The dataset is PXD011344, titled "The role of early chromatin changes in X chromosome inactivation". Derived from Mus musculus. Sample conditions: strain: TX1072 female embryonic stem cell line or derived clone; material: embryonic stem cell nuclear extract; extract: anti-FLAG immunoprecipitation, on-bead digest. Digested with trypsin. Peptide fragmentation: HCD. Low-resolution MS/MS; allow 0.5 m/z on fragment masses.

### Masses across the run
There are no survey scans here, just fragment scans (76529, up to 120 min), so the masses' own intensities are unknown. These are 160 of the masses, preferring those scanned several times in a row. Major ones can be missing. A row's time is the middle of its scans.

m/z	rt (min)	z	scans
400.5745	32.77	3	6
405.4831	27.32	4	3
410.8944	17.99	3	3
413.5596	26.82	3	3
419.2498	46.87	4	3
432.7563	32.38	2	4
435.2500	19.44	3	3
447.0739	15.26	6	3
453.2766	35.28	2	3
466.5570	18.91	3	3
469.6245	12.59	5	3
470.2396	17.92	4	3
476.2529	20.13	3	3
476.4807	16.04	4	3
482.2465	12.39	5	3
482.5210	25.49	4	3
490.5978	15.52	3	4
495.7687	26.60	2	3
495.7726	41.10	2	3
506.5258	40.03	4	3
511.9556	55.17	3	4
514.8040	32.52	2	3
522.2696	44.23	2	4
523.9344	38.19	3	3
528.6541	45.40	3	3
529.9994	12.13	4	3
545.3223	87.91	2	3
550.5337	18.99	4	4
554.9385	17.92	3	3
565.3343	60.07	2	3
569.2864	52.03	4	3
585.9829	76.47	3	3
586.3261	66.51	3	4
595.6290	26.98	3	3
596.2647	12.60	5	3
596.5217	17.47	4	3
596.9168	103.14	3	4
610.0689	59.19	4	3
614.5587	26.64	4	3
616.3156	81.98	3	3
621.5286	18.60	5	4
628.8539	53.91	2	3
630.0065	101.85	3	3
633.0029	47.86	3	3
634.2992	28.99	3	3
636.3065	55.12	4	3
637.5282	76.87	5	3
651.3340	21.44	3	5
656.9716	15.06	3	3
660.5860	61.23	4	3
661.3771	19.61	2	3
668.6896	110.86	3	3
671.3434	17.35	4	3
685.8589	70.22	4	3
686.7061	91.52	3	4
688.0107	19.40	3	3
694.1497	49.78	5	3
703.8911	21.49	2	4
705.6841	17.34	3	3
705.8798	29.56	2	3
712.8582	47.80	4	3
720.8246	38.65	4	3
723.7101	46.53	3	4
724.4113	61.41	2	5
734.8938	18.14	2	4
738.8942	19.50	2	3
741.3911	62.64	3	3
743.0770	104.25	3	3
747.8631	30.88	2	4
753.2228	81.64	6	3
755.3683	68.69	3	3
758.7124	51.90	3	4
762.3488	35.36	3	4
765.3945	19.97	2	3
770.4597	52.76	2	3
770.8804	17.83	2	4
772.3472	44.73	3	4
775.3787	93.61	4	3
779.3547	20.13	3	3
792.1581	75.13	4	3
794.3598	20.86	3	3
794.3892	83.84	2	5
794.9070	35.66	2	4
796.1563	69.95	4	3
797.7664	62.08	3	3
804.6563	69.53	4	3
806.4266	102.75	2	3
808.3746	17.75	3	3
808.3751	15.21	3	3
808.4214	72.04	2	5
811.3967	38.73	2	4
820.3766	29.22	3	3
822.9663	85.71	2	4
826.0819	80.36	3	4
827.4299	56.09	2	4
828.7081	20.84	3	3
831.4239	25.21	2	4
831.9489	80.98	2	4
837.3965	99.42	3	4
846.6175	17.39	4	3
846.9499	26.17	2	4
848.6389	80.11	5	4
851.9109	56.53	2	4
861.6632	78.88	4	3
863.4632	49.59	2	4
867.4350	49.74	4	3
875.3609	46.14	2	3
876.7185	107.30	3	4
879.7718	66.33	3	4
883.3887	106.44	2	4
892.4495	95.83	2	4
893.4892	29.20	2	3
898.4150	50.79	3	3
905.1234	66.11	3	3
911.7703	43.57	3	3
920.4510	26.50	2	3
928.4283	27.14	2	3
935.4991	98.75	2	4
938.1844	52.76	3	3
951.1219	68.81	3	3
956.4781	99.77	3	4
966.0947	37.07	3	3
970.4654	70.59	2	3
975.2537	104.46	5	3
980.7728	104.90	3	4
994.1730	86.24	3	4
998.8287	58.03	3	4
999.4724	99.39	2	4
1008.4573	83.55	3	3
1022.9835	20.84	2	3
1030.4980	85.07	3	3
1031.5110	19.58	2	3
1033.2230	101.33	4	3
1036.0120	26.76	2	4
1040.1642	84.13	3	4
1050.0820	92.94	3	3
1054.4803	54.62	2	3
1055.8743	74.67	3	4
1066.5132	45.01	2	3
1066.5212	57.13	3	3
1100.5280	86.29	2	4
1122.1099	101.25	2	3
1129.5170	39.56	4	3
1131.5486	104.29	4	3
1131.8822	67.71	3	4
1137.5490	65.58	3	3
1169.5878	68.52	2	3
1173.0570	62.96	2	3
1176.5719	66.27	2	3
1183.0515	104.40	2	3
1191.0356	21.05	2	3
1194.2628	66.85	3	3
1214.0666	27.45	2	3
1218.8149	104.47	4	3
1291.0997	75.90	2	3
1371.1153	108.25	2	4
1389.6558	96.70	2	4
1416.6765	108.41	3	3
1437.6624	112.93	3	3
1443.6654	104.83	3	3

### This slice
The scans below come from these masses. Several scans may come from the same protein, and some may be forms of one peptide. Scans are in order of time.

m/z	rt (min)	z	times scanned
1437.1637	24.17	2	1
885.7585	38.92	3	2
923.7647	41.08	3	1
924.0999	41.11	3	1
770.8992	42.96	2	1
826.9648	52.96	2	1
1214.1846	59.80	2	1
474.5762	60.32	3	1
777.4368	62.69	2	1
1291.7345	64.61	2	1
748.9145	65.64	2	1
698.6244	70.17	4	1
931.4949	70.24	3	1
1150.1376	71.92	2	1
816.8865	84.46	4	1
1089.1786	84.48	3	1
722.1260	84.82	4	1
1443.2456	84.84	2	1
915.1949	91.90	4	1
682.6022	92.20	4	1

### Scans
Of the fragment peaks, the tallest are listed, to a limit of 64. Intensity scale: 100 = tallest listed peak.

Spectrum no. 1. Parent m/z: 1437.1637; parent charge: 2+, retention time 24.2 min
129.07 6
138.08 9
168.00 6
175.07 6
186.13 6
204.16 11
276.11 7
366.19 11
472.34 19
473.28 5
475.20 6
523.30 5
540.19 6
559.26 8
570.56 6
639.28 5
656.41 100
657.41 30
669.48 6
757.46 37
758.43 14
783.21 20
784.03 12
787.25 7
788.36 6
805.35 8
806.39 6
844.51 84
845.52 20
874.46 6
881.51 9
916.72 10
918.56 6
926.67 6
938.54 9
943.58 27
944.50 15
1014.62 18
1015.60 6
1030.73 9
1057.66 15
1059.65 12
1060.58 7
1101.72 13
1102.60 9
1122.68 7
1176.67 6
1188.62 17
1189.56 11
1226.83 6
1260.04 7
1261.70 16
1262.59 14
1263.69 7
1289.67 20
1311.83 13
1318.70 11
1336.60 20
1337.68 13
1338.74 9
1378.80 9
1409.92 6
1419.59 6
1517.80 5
Explained peaks:
mz,ion
175.07,y1+
276.11,y2+
472.34,y4+
656.41,y6+
757.46,y7+
844.51,y8+
943.58,y9+
1014.62,y10+
1101.72,y11+
1188.62,y12+
1289.67,y13+
475.20,b5+
805.35,b8+
926.67,y9-NH3+
559.26,b6-NH3+
874.46,b9-H2O+
473.28,y4+ isotope
657.41,y6+ isotope
758.43,y7+ isotope
845.52,y8+ isotope
944.50,y9+ isotope
1015.60,y10+ isotope
1102.60,y11+ isotope
1189.56,y12+ isotope
Possible identities:
  SVSNSTQTSSSSSQSETSSAVSTPSPVTR (99%)
Protein: Rho GTPase-activating protein 7 (Dlc1, Q9R0Z9)

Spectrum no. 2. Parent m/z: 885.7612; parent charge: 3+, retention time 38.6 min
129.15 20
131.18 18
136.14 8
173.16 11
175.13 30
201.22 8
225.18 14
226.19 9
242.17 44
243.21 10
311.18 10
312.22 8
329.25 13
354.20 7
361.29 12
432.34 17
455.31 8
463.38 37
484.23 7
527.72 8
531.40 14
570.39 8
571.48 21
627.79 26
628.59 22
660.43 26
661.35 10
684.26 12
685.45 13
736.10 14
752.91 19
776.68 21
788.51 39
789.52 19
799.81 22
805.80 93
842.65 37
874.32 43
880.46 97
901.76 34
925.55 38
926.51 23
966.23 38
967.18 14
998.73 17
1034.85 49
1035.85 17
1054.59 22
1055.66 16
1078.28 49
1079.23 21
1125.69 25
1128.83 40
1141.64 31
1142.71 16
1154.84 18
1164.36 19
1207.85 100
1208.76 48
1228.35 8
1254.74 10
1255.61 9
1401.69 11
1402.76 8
Explained peaks:
mz,ion
175.13,y1+
361.29,y3+
432.34,y4+
531.40,y5+
660.43,y6+
788.51,y7+
925.55,y8+
463.38,y8++
1054.59,y9+
1141.64,y10+
1254.74,y11+
627.79,y11++
685.45,y12++
736.10,y13++
901.76,y16++
966.23,y17++
1034.85,y18++
1078.28,y19++
1128.83,y20++
752.91,y20+++
1164.36,y21++
776.68,y21+++
1207.85,y22++
805.80,y22+++
242.17,b2+
329.25,b3+
1401.69,b13+
998.73,b18++
225.18,b2-NH3+
311.18,b3-H2O+
484.23,b5-NH3+
570.39,b6-H2O+
354.20,b7-H2O++
661.35,y6+ isotope
789.52,y7+ isotope
926.51,y8+ isotope
1055.66,y9+ isotope
1142.71,y10+ isotope
1255.61,y11+ isotope
1402.76,b13+ isotope
Possible identities:
  LQSATSHESMLTDLSEHQEVASVR (99%)
Protein: Rho GTPase-activating protein 7 (Dlc1, Q9R0Z9)

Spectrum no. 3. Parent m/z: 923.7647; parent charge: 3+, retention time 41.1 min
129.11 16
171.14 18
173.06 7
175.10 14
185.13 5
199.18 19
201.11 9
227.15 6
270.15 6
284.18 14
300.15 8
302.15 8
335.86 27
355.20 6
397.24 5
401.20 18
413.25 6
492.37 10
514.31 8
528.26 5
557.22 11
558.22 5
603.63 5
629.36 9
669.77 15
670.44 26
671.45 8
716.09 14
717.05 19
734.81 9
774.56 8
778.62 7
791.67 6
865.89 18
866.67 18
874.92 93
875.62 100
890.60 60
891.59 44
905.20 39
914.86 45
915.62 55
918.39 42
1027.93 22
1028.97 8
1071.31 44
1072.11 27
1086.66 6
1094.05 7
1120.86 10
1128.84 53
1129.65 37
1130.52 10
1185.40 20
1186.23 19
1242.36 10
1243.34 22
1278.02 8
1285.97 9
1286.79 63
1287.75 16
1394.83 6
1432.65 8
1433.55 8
Explained peaks:
mz,ion
175.10,y1+
557.22,y4+
670.44,y5+
335.86,y5++
492.37,y8++
669.77,y11++
734.81,y12++
791.67,y13++
528.26,y13+++
1027.93,y18++
1071.31,y19++
1128.84,y20++
1185.40,y21++
1285.97,y23++
199.18,b2+
401.20,b4+
201.11,b4++
514.31,b5+
629.36,b6+
171.14,a2+
716.09,b7+ or b14++
558.22,y4+ isotope
671.45,y5+ isotope
Possible identities:
  TPSDLDSTGNSLNEPEEPTDIPERR (99%)
Protein: Rho GTPase-activating protein 7 (Dlc1, Q9R0Z9)

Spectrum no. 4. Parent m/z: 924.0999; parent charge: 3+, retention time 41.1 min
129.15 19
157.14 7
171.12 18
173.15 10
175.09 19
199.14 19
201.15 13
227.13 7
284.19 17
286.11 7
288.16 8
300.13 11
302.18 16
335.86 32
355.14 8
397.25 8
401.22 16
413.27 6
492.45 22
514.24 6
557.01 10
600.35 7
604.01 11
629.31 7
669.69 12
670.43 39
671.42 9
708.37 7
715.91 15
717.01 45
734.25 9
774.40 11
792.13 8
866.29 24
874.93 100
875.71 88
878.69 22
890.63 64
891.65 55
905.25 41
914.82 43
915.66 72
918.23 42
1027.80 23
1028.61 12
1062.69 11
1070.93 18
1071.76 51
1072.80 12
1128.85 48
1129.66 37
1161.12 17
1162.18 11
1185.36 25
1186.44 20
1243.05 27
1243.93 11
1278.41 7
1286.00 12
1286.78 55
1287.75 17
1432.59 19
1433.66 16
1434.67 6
Explained peaks:
mz,ion
175.09,y1+
670.43,y5+
335.86,y5++
492.45,y8++
557.01,y9++
734.25,y12++
1027.80,y18++
1070.93,y19++
1128.85,y20++
1185.36,y21++
1243.05,y22++
1286.00,y23++
199.14,b2+
286.11,b3+
401.22,b4+
201.15,b4++
514.24,b5+
629.31,b6+
157.14,y1-H2O+
171.12,a2+
671.42,y5+ isotope
Possible identities:
  TPSDLDSTGNSLNEPEEPTDIPERR isolated at M+1 (75%)
  TPSDLDSTGNSLN[Deamidated]EPEEPTDIPERR (15%)
  TPSDLDSTGN[Deamidated]SLNEPEEPTDIPERR (10%)
Protein: Rho GTPase-activating protein 7 (Dlc1, Q9R0Z9)

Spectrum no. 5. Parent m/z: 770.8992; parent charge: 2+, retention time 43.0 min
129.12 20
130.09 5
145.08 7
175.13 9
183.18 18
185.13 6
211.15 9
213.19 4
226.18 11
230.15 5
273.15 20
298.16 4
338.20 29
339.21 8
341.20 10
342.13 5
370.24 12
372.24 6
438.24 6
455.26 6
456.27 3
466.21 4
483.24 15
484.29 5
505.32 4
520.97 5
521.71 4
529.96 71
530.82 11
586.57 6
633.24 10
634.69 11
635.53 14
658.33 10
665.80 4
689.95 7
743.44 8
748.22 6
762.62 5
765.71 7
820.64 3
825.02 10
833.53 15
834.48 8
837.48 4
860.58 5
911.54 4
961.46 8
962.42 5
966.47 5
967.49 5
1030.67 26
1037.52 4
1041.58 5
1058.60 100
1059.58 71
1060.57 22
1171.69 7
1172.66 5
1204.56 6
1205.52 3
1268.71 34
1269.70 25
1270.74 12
Explained peaks:
mz,ion
175.13,y1+
505.32,y4+
633.24,y5+
833.53,y7+
961.46,y8+
1058.60,y9+
529.96,y9++
1171.69,y10+
586.57,y10++
1268.71,y11+
145.08,b2+
273.15,b3+
370.24,b4+
483.24,b5+
1041.58,y9-NH3+
466.21,b5-NH3+
455.26,a5+
484.29,b5+ isotope
834.48,y7+ isotope
962.42,y8+ isotope
1059.58,y9+ isotope
1172.66,y10+ isotope
1269.70,y11+ isotope
Possible identities:
  SGQPLPQSIQQAMR (99%)
Protein: Rho GTPase-activating protein 7 (Dlc1, Q9R0Z9)

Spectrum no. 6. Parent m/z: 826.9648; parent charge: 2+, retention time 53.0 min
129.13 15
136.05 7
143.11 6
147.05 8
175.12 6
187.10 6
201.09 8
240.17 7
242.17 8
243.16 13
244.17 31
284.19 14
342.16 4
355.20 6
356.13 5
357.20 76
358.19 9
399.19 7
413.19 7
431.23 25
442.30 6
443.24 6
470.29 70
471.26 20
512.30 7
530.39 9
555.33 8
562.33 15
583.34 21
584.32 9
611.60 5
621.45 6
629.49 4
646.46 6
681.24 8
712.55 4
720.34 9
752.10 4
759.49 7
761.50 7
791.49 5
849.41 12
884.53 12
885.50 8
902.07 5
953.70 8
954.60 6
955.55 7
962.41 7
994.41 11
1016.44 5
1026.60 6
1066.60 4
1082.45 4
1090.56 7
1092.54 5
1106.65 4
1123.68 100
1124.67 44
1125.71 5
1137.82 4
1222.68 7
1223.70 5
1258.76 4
Explained peaks:
mz,ion
175.12,y1+
884.53,y7+
955.55,y8+
1026.60,y9+
1123.68,y10+
562.33,y10++
1222.68,y11+
431.23,b4+
530.39,b5+
284.19,b3-H2O+
413.19,b4-H2O+
885.50,y7+ isotope
1223.70,y11+ isotope
Possible identities:
  STIEVPAAPEEILKR (99%)
Protein: Rho GTPase-activating protein 7 (Dlc1, Q9R0Z9)

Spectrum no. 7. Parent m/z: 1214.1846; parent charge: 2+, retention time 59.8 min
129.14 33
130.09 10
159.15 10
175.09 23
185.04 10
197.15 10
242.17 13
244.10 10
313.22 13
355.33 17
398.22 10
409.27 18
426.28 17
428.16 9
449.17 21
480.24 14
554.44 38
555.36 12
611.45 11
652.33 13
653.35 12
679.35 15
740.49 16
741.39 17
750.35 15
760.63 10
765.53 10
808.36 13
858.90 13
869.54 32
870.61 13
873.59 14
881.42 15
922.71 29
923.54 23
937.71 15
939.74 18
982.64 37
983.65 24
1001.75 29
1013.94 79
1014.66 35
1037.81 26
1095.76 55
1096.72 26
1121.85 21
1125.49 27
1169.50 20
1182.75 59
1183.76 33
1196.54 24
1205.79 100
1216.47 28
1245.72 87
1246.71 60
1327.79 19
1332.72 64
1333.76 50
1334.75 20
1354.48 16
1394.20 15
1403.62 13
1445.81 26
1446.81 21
Explained peaks:
mz,ion
175.09,y1+
480.24,y4+
679.35,y6+
808.36,y7+
1245.72,y11+
1332.72,y12+
1445.81,y13+
937.71,y17++
1001.75,y18++
242.17,b2+
355.33,b3+
426.28,b4+
554.44,b5+
611.45,b6+
740.49,b7+
869.54,b8+
982.64,b9+
1095.76,b10+
1182.75,b11+
409.27,y3+ or b4-NH3+
555.36,b5+ isotope
870.61,b8+ isotope
983.65,b9+ isotope
1096.72,b10+ isotope
1183.76,b11+ isotope
1246.71,y11+ isotope
1333.76,y12+ isotope
1446.81,y13+ isotope
Possible identities:
  KIIAKGEELLSPLNLEQAAYAR (99%)
Protein: Unconventional myosin-Ic (Myo1c, Q9WTI7)

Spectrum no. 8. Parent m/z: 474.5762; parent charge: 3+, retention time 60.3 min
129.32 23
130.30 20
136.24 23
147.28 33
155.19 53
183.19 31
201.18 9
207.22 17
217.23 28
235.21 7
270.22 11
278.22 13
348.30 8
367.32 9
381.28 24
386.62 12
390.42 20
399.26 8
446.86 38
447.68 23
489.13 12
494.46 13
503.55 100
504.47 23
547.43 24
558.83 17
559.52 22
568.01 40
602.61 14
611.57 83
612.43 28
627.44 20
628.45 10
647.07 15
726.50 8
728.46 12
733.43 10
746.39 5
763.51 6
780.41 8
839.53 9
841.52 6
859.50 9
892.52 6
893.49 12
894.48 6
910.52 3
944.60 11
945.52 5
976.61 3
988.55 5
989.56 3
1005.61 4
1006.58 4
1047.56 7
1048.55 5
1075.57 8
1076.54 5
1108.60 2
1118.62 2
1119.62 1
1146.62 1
Explained peaks:
mz,ion
147.28,y1+
278.22,y2+
381.28,y3+
494.46,y4+
390.42,y6++
892.52,y7+
446.86,y7++
1005.61,y8+
503.55,y8++
568.01,y9++
611.57,y10++
647.07,y11++
201.18,b2+
129.32,y1-H2O+
988.55,y8-NH3+
602.61,y10-H2O++
183.19,b2-H2O+
270.22,b3-H2O+
399.26,b4-H2O+
910.52,b8-H2O+
989.56,y8-NH3+ isotope
1006.58,y8+ isotope
Possible identities:
  EASELLRELCMK (99%)
Protein: Unconventional myosin-Ic (Myo1c, Q9WTI7)

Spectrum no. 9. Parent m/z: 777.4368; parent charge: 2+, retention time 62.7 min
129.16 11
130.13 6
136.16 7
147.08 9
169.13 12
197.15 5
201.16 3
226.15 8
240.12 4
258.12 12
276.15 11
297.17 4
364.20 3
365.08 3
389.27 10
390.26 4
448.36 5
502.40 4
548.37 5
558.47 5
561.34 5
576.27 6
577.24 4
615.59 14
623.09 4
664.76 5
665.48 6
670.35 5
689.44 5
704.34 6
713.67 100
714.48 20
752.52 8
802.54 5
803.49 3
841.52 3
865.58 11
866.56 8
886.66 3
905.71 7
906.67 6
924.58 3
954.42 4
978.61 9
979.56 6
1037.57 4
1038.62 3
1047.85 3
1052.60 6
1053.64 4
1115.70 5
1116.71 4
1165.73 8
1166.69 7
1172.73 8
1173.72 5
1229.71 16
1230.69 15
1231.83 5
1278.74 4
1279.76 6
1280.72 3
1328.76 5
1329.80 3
Explained peaks:
mz,ion
147.08,y1+
276.15,y2+
389.27,y3+
502.40,y4+
665.48,y5+
752.52,y6+
865.58,y7+
978.61,y8+
1115.70,y9+
1172.73,y10+
1229.71,y11+
615.59,y11++
1328.76,y12+
713.67,y13++
226.15,b3+
576.27,b7+
689.44,b8+
802.54,b9+
1052.60,b11+
1165.73,b12+
1278.74,b13+
258.12,y2-H2O+
364.20,b5-H2O+
297.17,a4+
548.37,a7+
129.16,b2+ or y1-H2O+
136.16,imm. Y
390.26,y3+ isotope
803.49,b9+ isotope
866.56,y7+ isotope
979.56,y8+ isotope
1053.64,b11+ isotope
1116.71,y9+ isotope
1166.69,b12+ isotope
1173.72,y10+ isotope
1230.69,y11+ isotope
1329.80,y12+ isotope
Possible identities:
  GAPVGGHILSYLLEK (99%)
Protein: Unconventional myosin-Ic (Myo1c, Q9WTI7)

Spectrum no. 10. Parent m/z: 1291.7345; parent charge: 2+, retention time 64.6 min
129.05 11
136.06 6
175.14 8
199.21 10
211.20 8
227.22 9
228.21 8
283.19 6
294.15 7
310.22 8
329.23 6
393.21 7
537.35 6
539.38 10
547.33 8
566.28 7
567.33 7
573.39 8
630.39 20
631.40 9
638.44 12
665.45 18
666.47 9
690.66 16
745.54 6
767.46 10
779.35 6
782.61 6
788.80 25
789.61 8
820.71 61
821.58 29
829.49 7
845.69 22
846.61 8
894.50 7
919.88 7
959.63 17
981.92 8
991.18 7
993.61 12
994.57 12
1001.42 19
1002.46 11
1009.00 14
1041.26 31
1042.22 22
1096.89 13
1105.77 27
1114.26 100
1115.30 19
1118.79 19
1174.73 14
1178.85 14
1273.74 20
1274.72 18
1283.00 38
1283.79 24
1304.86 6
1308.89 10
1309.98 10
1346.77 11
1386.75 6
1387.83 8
Explained peaks: -
Possible identities: none found

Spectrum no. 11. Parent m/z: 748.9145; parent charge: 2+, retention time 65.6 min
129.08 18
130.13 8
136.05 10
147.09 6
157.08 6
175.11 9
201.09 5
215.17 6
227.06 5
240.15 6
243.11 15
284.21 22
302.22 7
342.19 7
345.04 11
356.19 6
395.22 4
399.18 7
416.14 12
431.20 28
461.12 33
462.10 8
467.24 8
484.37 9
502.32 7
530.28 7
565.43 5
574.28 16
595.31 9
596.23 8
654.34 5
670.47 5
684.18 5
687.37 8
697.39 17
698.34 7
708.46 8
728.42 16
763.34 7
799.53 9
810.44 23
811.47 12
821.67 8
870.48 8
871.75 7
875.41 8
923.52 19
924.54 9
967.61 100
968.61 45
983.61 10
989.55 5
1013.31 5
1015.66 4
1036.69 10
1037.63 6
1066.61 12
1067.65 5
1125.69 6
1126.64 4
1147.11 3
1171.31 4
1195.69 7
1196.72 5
Relative to scan 6, the neutral mass is about 156.10 Da lighter. The peaks in common include that scan's b4+ and b5+. Shifted by that mass: scan 6's y7+ to 728.42 (y6+ here), y8+ to 799.53 (y7+ here), y9+ to 870.48 (y8+ here), y10+ to 967.61 (y9+ here), y11+ to 1066.61 (y10+ here).
Explained peaks:
mz,ion
147.09,y1+
728.42,y6+
799.53,y7+
870.48,y8+
967.61,y9+
1066.61,y10+
1195.69,y11+
302.22,b3+
431.20,b4+
530.28,b5+
698.34,b7+
129.08,y1-H2O+
243.11,y2-NH3+
356.19,y3-NH3+
284.21,b3-H2O+
670.47,a7+
484.37,y9++ or y4-H2O+
968.61,y9+ isotope
1067.65,y10+ isotope
1196.72,y11+ isotope
Possible identities:
  STIEVPAAPEEILK (99%)
Protein: Rho GTPase-activating protein 7 (Dlc1, Q9R0Z9)

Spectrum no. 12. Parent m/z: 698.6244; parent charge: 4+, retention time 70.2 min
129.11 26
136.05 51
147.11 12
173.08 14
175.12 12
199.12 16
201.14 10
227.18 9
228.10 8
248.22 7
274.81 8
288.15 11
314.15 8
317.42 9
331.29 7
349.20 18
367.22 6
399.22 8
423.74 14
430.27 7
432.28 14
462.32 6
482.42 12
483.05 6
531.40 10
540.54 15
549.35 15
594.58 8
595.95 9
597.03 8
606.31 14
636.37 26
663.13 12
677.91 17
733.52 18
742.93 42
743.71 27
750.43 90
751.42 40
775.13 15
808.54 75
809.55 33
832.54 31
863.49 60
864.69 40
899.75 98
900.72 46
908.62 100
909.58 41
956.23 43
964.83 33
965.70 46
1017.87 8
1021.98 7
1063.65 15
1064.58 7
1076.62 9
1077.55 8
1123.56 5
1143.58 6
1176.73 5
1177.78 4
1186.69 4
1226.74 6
Explained peaks:
mz,ion
147.11,y1+
248.22,y2+
349.20,y3+
175.12,y3++
462.32,y4+
549.35,y5+
636.37,y6+
750.43,y7+
863.49,y8+
432.28,y8++
1063.65,y10+
1176.73,y11+
430.27,b4+
742.93,b13++
808.54,b14++
908.62,b16++
606.31,b16+++
964.83,b17++
129.11,y1-H2O+
331.29,y3-H2O+
531.40,y5-H2O+
956.23,b17-H2O++
751.42,y7+ isotope
1064.58,y10+ isotope
1177.78,y11+ isotope
Possible identities:
  KISTPVDVNNREMMLSIINSSITTK (99%)
Protein: T-complex protein 1 subunit gamma (Cct3, P80318)

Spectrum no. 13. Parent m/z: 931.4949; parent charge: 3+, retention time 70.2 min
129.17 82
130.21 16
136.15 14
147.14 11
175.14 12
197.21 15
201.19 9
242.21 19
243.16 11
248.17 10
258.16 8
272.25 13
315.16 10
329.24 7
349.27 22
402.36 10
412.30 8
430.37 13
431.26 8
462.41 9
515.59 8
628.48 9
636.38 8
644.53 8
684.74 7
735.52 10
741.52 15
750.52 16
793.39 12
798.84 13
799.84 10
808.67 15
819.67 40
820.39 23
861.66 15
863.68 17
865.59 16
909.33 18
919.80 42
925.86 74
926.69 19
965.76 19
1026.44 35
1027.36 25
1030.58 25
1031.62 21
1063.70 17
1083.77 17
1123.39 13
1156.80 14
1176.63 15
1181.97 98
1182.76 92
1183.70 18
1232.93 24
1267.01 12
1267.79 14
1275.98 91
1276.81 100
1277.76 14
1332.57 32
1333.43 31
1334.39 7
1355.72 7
Compared with scan 12, this peptide measures about 0.99 Da heavier. Recurring here: scan 12's y3+, y3++, y4+, y6+, y7+, y8+, y10+ and y11+.
Explained peaks:
mz,ion
147.14,y1+
248.17,y2+
349.27,y3+
175.14,y3++
462.41,y4+
636.38,y6+
750.52,y7+
863.68,y8+
1063.70,y10+
1176.63,y11+
919.80,y16++
1026.44,y18++
684.74,y18+++
1181.97,y21++
1232.93,y22++
1275.98,y23++
1332.57,y24++
242.21,b2+
329.24,b3+
430.37,b4+
741.52,b7+
865.59,b15++
909.33,b16++
965.76,b17++
129.17,y1-H2O+
412.30,b4-H2O+
402.36,a4+
925.86,precursor-H2O+++
Possible identities:
  KISTPVDVN[Deamidated]NREMMLSIINSSITTK (65%)
  KISTPVDVNN[Deamidated]REMMLSIINSSITTK (20%)
Protein: T-complex protein 1 subunit gamma (Cct3, P80318)

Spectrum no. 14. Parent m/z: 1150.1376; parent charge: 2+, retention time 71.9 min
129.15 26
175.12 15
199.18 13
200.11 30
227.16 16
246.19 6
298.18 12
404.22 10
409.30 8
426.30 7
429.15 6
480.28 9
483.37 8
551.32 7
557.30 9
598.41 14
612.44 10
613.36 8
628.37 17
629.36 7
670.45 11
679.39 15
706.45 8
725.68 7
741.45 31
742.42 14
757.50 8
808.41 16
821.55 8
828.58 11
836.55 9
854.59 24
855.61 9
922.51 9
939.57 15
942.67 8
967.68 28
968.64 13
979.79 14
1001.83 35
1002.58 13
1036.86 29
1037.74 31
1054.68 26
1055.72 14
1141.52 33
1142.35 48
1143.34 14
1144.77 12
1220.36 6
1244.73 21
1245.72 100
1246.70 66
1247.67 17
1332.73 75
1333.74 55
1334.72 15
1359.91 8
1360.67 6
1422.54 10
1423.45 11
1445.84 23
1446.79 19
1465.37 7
Compared with scan 7, this peptide measures about 128.09 Da lighter. Shared peaks include that scan's y1+, y4+, y6+, y7+, y11+, y12+, y13+ and y18++. Shifted by that mass: that scan's b3+ to 227.16 (b2+ here), b4+ to 298.18 (b3+ here), b5+ to 426.30 (b4+ here), b6+ to 483.37 (b5+ here), b7+ to 612.44 (b6+ here).
Explained peaks:
mz,ion
175.12,y1+
246.19,y2+
480.28,y4+
551.32,y5+
679.39,y6+
808.41,y7+
1245.72,y11+
1332.73,y12+
1445.84,y13+
1001.83,y18++
227.16,b2+
298.18,b3+
426.30,b4+
483.37,b5+
612.44,b6+
741.45,b7+
854.59,b8+
967.68,b9+
1054.68,b10+
836.55,b8-H2O+
199.18,a2+
939.57,a9+
409.30,y3+ or b4-NH3+
1141.52,precursor-H2O++
742.42,b7+ isotope
855.61,b8+ isotope
968.64,b9+ isotope
1055.72,b10+ isotope
1246.70,y11+ isotope
1333.74,y12+ isotope
1446.79,y13+ isotope
Possible identities:
  IIAKGEELLSPLNLEQAAYAR (99%)
Protein: Unconventional myosin-Ic (Myo1c, Q9WTI7)

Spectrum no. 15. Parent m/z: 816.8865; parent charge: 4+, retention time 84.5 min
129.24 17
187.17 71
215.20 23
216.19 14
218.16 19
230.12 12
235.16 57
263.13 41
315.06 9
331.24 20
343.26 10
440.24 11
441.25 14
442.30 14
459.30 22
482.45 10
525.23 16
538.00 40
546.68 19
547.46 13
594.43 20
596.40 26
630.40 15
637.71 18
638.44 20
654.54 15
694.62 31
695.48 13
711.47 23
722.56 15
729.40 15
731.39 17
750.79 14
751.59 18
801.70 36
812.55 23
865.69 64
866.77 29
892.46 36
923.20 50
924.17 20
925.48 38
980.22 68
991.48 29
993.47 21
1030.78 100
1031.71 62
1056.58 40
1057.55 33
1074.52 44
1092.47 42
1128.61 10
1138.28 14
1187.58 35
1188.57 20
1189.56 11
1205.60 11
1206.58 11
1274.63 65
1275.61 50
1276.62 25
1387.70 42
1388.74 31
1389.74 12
Explained peaks:
mz,ion
218.16,y2+
331.24,y3+
459.30,y4+
596.40,y5+
711.47,y6+
925.48,y8+
1056.58,y9+
1187.58,y10+
1274.63,y11+
1387.70,y12+
694.62,y12++
801.70,y14++
865.69,y16++
923.20,y17++
980.22,y18++
1030.78,y19++
263.13,b2+
892.46,b8+
991.48,b9+
1092.47,b10+
546.68,b10++
1205.60,b11+
129.24,y1-H2O+
441.25,y4-H2O+
1128.61,y21-H2O++
1074.52,b10-H2O+
235.16,a2+
594.43,y10++ or b11-H2O++
812.55,precursor-H2O++++
1057.55,y9+ isotope
1275.61,y11+ isotope
1388.74,y12+ isotope
Possible identities:
  MMVDKDGDVTITNDGATILSMMDVDHQIAK (99%)
Protein: T-complex protein 1 subunit epsilon (Cct5, P80316)

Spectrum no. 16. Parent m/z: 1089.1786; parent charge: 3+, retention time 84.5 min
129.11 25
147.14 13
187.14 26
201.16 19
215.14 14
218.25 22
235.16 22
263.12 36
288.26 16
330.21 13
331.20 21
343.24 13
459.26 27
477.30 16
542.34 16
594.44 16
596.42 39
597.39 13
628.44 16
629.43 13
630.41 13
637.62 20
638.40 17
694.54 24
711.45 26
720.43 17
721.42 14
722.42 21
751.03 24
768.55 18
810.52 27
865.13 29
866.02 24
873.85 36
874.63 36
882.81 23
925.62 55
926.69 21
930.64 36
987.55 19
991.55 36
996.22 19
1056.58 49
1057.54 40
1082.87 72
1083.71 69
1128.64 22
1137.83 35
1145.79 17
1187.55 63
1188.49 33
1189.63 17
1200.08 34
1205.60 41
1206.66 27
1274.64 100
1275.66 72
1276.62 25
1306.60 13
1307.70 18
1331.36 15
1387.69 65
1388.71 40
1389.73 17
Explained peaks:
mz,ion
147.14,y1+
218.25,y2+
331.20,y3+
596.42,y5+
711.45,y6+
810.52,y7+
925.62,y8+
1056.58,y9+
1274.64,y11+
1387.69,y12+
694.54,y12++
751.03,y13++
1137.83,y21++
263.12,b2+
477.30,b4+
720.43,b6+
991.55,b9+
1205.60,b11+
1306.60,b12+
768.55,b14++
882.81,b17++
996.22,b19++
129.11,y1-H2O+
201.16,y2-NH3+
1128.64,y21-H2O++
235.16,a2+
459.26,y4+ or b4-H2O+
594.44,y10++ or b11-H2O++
1082.87,precursor-H2O+++
597.39,y5+ isotope
926.69,y8+ isotope
1057.54,y9+ isotope
1206.66,b11+ isotope
1275.66,y11+ isotope
1388.71,y12+ isotope
Possible identities:
  MMVDKDGDVTITNDGATILSMMDVDHQIAK isolated at M+1 (75%)
  MMVDKDGDVTITN[Deamidated]DGATILSMMDVDHQIAK (5%)
Protein: T-complex protein 1 subunit epsilon (Cct5, P80316), if the peptide is right

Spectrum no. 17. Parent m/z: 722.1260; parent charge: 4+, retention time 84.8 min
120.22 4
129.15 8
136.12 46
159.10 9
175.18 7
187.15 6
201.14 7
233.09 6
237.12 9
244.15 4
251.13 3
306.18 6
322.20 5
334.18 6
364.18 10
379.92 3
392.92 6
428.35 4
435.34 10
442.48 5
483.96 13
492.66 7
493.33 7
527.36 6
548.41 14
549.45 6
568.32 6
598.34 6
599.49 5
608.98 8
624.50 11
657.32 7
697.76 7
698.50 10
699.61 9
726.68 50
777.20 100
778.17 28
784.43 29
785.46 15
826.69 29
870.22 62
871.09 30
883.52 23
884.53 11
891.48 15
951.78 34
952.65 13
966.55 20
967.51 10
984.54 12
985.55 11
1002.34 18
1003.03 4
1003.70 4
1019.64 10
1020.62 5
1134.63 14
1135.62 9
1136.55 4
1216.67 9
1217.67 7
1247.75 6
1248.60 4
Explained peaks:
mz,ion
175.18,y1+
322.20,y2+
435.34,y3+
548.41,y4+
891.48,y7+
1019.64,y8+
1134.63,y9+
1247.75,y10+
624.50,y10++
726.68,y12++
777.20,y13++
826.69,y14++
870.22,y15++
951.78,y16++
1002.34,y17++
364.18,b3+
527.36,b4+
598.34,b5+
784.43,b7+
392.92,b7++
883.52,b8+
442.48,b8++
984.54,b9+
966.55,b9-H2O+
1216.67,b11-H2O+
120.22,imm. F
136.12,imm. Y
549.45,y4+ isotope
785.46,b7+ isotope
884.53,b8+ isotope
967.51,b9-H2O+ isotope
1020.62,y8+ isotope
1135.62,y9+ isotope
1217.67,b11-H2O+ isotope
1248.60,y10+ isotope
Possible identities:
  LLHYAGEVTYSVTGFLDKNNDLLFR (99%)
Protein: Unconventional myosin-Ic (Myo1c, Q9WTI7)

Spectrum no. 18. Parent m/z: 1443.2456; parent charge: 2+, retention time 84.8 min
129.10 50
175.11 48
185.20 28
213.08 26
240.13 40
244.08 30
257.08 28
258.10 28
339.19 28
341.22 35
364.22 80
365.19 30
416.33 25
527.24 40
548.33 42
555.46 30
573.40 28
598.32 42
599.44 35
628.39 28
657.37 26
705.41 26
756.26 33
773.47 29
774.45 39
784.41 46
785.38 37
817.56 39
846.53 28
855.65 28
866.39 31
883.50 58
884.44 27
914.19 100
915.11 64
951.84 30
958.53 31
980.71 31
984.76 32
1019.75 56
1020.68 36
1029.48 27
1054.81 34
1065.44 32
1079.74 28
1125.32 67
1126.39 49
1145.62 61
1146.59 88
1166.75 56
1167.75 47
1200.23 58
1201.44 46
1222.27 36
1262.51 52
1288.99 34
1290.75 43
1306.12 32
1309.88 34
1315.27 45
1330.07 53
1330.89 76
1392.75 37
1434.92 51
Same neutral mass as scan 17, in a different charge state and at about the same time. Shared peaks include scan 17's b3+, b4+, b5+, b7+, b8+, y1+, y4+ and y16++.
Explained peaks:
mz,ion
175.11,y1+
548.33,y4+
951.84,y16++
1330.07,y23++
364.22,b3+
527.24,b4+
598.32,b5+
784.41,b7+
883.50,b8+
884.44,b8+ isotope
Possible identities:
  LLHYAGEVTYSVTGFLDKNNDLLFR (99%)
Protein: Unconventional myosin-Ic (Myo1c, Q9WTI7)

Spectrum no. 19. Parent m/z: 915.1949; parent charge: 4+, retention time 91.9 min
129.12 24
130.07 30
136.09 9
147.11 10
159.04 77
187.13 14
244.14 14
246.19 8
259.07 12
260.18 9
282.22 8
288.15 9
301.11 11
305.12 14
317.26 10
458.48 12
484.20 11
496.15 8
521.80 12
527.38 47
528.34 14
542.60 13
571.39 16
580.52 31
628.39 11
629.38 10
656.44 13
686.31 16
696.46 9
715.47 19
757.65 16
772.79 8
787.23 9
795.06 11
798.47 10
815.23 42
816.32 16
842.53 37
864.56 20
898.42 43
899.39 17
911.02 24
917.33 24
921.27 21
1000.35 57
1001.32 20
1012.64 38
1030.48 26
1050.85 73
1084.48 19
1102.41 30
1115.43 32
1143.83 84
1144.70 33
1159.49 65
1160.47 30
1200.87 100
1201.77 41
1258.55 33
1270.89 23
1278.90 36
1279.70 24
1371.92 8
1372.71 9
Explained peaks:
mz,ion
147.11,y1+
246.19,y2+
317.26,y3+
527.38,y5+
656.44,y6+
842.53,y7+
1012.64,y9+
757.65,y13++
864.56,y15++
921.27,y16++
1000.35,y18++
1050.85,y19++
1115.43,y20++
1143.83,y21++
1200.87,y22++
1278.90,y24++
1371.92,y25++
496.15,b4+
686.31,b6+
815.23,b7+
1102.41,b9+
1159.49,b10+
580.52,b10++
1258.55,b11+
1372.71,b12+
715.47,b13++
129.12,y1-H2O+
130.07,y1-NH3+
898.42,b8-H2O+
1084.48,b9-H2O+
911.02,precursor-H2O++++
159.04,imm. W
528.34,y5+ isotope
816.32,b7+ isotope
1160.47,b10+ isotope
Possible identities:
  HTQESCETWGVNGETGTLVDMKELGIWEPLAVK (99%)
Protein: T-complex protein 1 subunit gamma (Cct3, P80318)

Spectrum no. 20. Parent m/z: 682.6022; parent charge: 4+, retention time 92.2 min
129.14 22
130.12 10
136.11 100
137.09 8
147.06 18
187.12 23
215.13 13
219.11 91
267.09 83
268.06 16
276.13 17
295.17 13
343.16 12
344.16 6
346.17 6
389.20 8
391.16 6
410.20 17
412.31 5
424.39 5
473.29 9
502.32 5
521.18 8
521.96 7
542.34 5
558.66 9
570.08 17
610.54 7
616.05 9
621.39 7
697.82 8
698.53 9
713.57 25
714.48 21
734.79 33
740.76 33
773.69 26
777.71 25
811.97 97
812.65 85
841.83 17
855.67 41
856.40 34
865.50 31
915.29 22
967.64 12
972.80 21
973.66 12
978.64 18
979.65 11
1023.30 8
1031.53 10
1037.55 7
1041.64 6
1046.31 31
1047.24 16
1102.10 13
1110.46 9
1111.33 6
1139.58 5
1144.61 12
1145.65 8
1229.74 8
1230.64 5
Relative to scan 9, this peptide measures about 1173.52 Da heavier. Recurring here: that scan's y1+, y2+, y3+, y4+, y7+, y8+, y11+ and y13++.
Explained peaks:
mz,ion
147.06,y1+
276.13,y2+
389.20,y3+
502.32,y4+
865.50,y7+
978.64,y8+
558.66,y9++
1229.74,y11+
713.57,y13++
777.71,y15++
841.83,y16++
915.29,y17++
610.54,y17+++
972.80,y18++
697.82,y19+++
1110.46,y20++
773.69,y21+++
811.97,y22+++
855.67,y23+++
295.17,b2+
410.20,b3+
129.14,y1-H2O+
267.09,a2+
740.76,y20+++ or b13-H2O++
1046.31,y19++ or b8+
136.11,imm. Y
979.65,y8+ isotope
1230.64,y11+ isotope
Possible identities:
  YMDVQFDFKGAPVGGHILSYLLEK (99%)
Protein: Unconventional myosin-Ic (Myo1c, Q9WTI7)

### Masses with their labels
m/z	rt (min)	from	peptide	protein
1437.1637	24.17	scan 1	SVSNSTQTSSSSSQSETSSAVSTPSPVTR	Dlc1
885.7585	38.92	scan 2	LQSATSHESMLTDLSEHQEVASVR	Dlc1
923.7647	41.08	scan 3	TPSDLDSTGNSLNEPEEPTDIPERR	Dlc1
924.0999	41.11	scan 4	TPSDLDSTGNSLNEPEEPTDIPERR isolated at M+1 (uncertain)	Dlc1
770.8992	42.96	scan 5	SGQPLPQSIQQAMR	Dlc1
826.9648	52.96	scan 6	STIEVPAAPEEILKR	Dlc1
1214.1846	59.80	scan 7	KIIAKGEELLSPLNLEQAAYAR	Myo1c
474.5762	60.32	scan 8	EASELLRELCMK	Myo1c
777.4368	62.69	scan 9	GAPVGGHILSYLLEK	Myo1c
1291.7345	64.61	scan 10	unknown	-
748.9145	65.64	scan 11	STIEVPAAPEEILK	Dlc1
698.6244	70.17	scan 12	KISTPVDVNNREMMLSIINSSITTK	Cct3
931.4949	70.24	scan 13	KISTPVDVN[Deamidated]NREMMLSIINSSITTK (site uncertain)	Cct3
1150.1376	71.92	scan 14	IIAKGEELLSPLNLEQAAYAR	Myo1c
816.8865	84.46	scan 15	MMVDKDGDVTITNDGATILSMMDVDHQIAK	Cct5
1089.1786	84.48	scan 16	MMVDKDGDVTITNDGATILSMMDVDHQIAK isolated at M+1 (uncertain)	Cct5, if the peptide is right
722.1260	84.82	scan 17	LLHYAGEVTYSVTGFLDKNNDLLFR	Myo1c
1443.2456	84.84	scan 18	LLHYAGEVTYSVTGFLDKNNDLLFR	Myo1c
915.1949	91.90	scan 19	HTQESCETWGVNGETGTLVDMKELGIWEPLAVK	Cct3
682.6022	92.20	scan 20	YMDVQFDFKGAPVGGHILSYLLEK	Myo1c

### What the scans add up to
- Scans 1, 2, 3, 4, 5, 6 and 11: 6 peptides of Rho GTPase-activating protein 7 (Dlc1, Q9R0Z9). These scans cover residues 135-158, 298-326, 524-548, 651-664 and 934-948 of its 1092 residues.
- Scans 7, 8, 9, 14, 17, 18 and 20: 6 peptides of Unconventional myosin-Ic (Myo1c, Q9WTI7). These scans cover residues 201-224, 357-378, 544-568 and 842-853 of its 1063 residues.
- Scans 12, 13 and 19: 2 peptides of T-complex protein 1 subunit gamma (Cct3, P80318). These scans cover residues 139-163 and 470-502 of its 545 residues.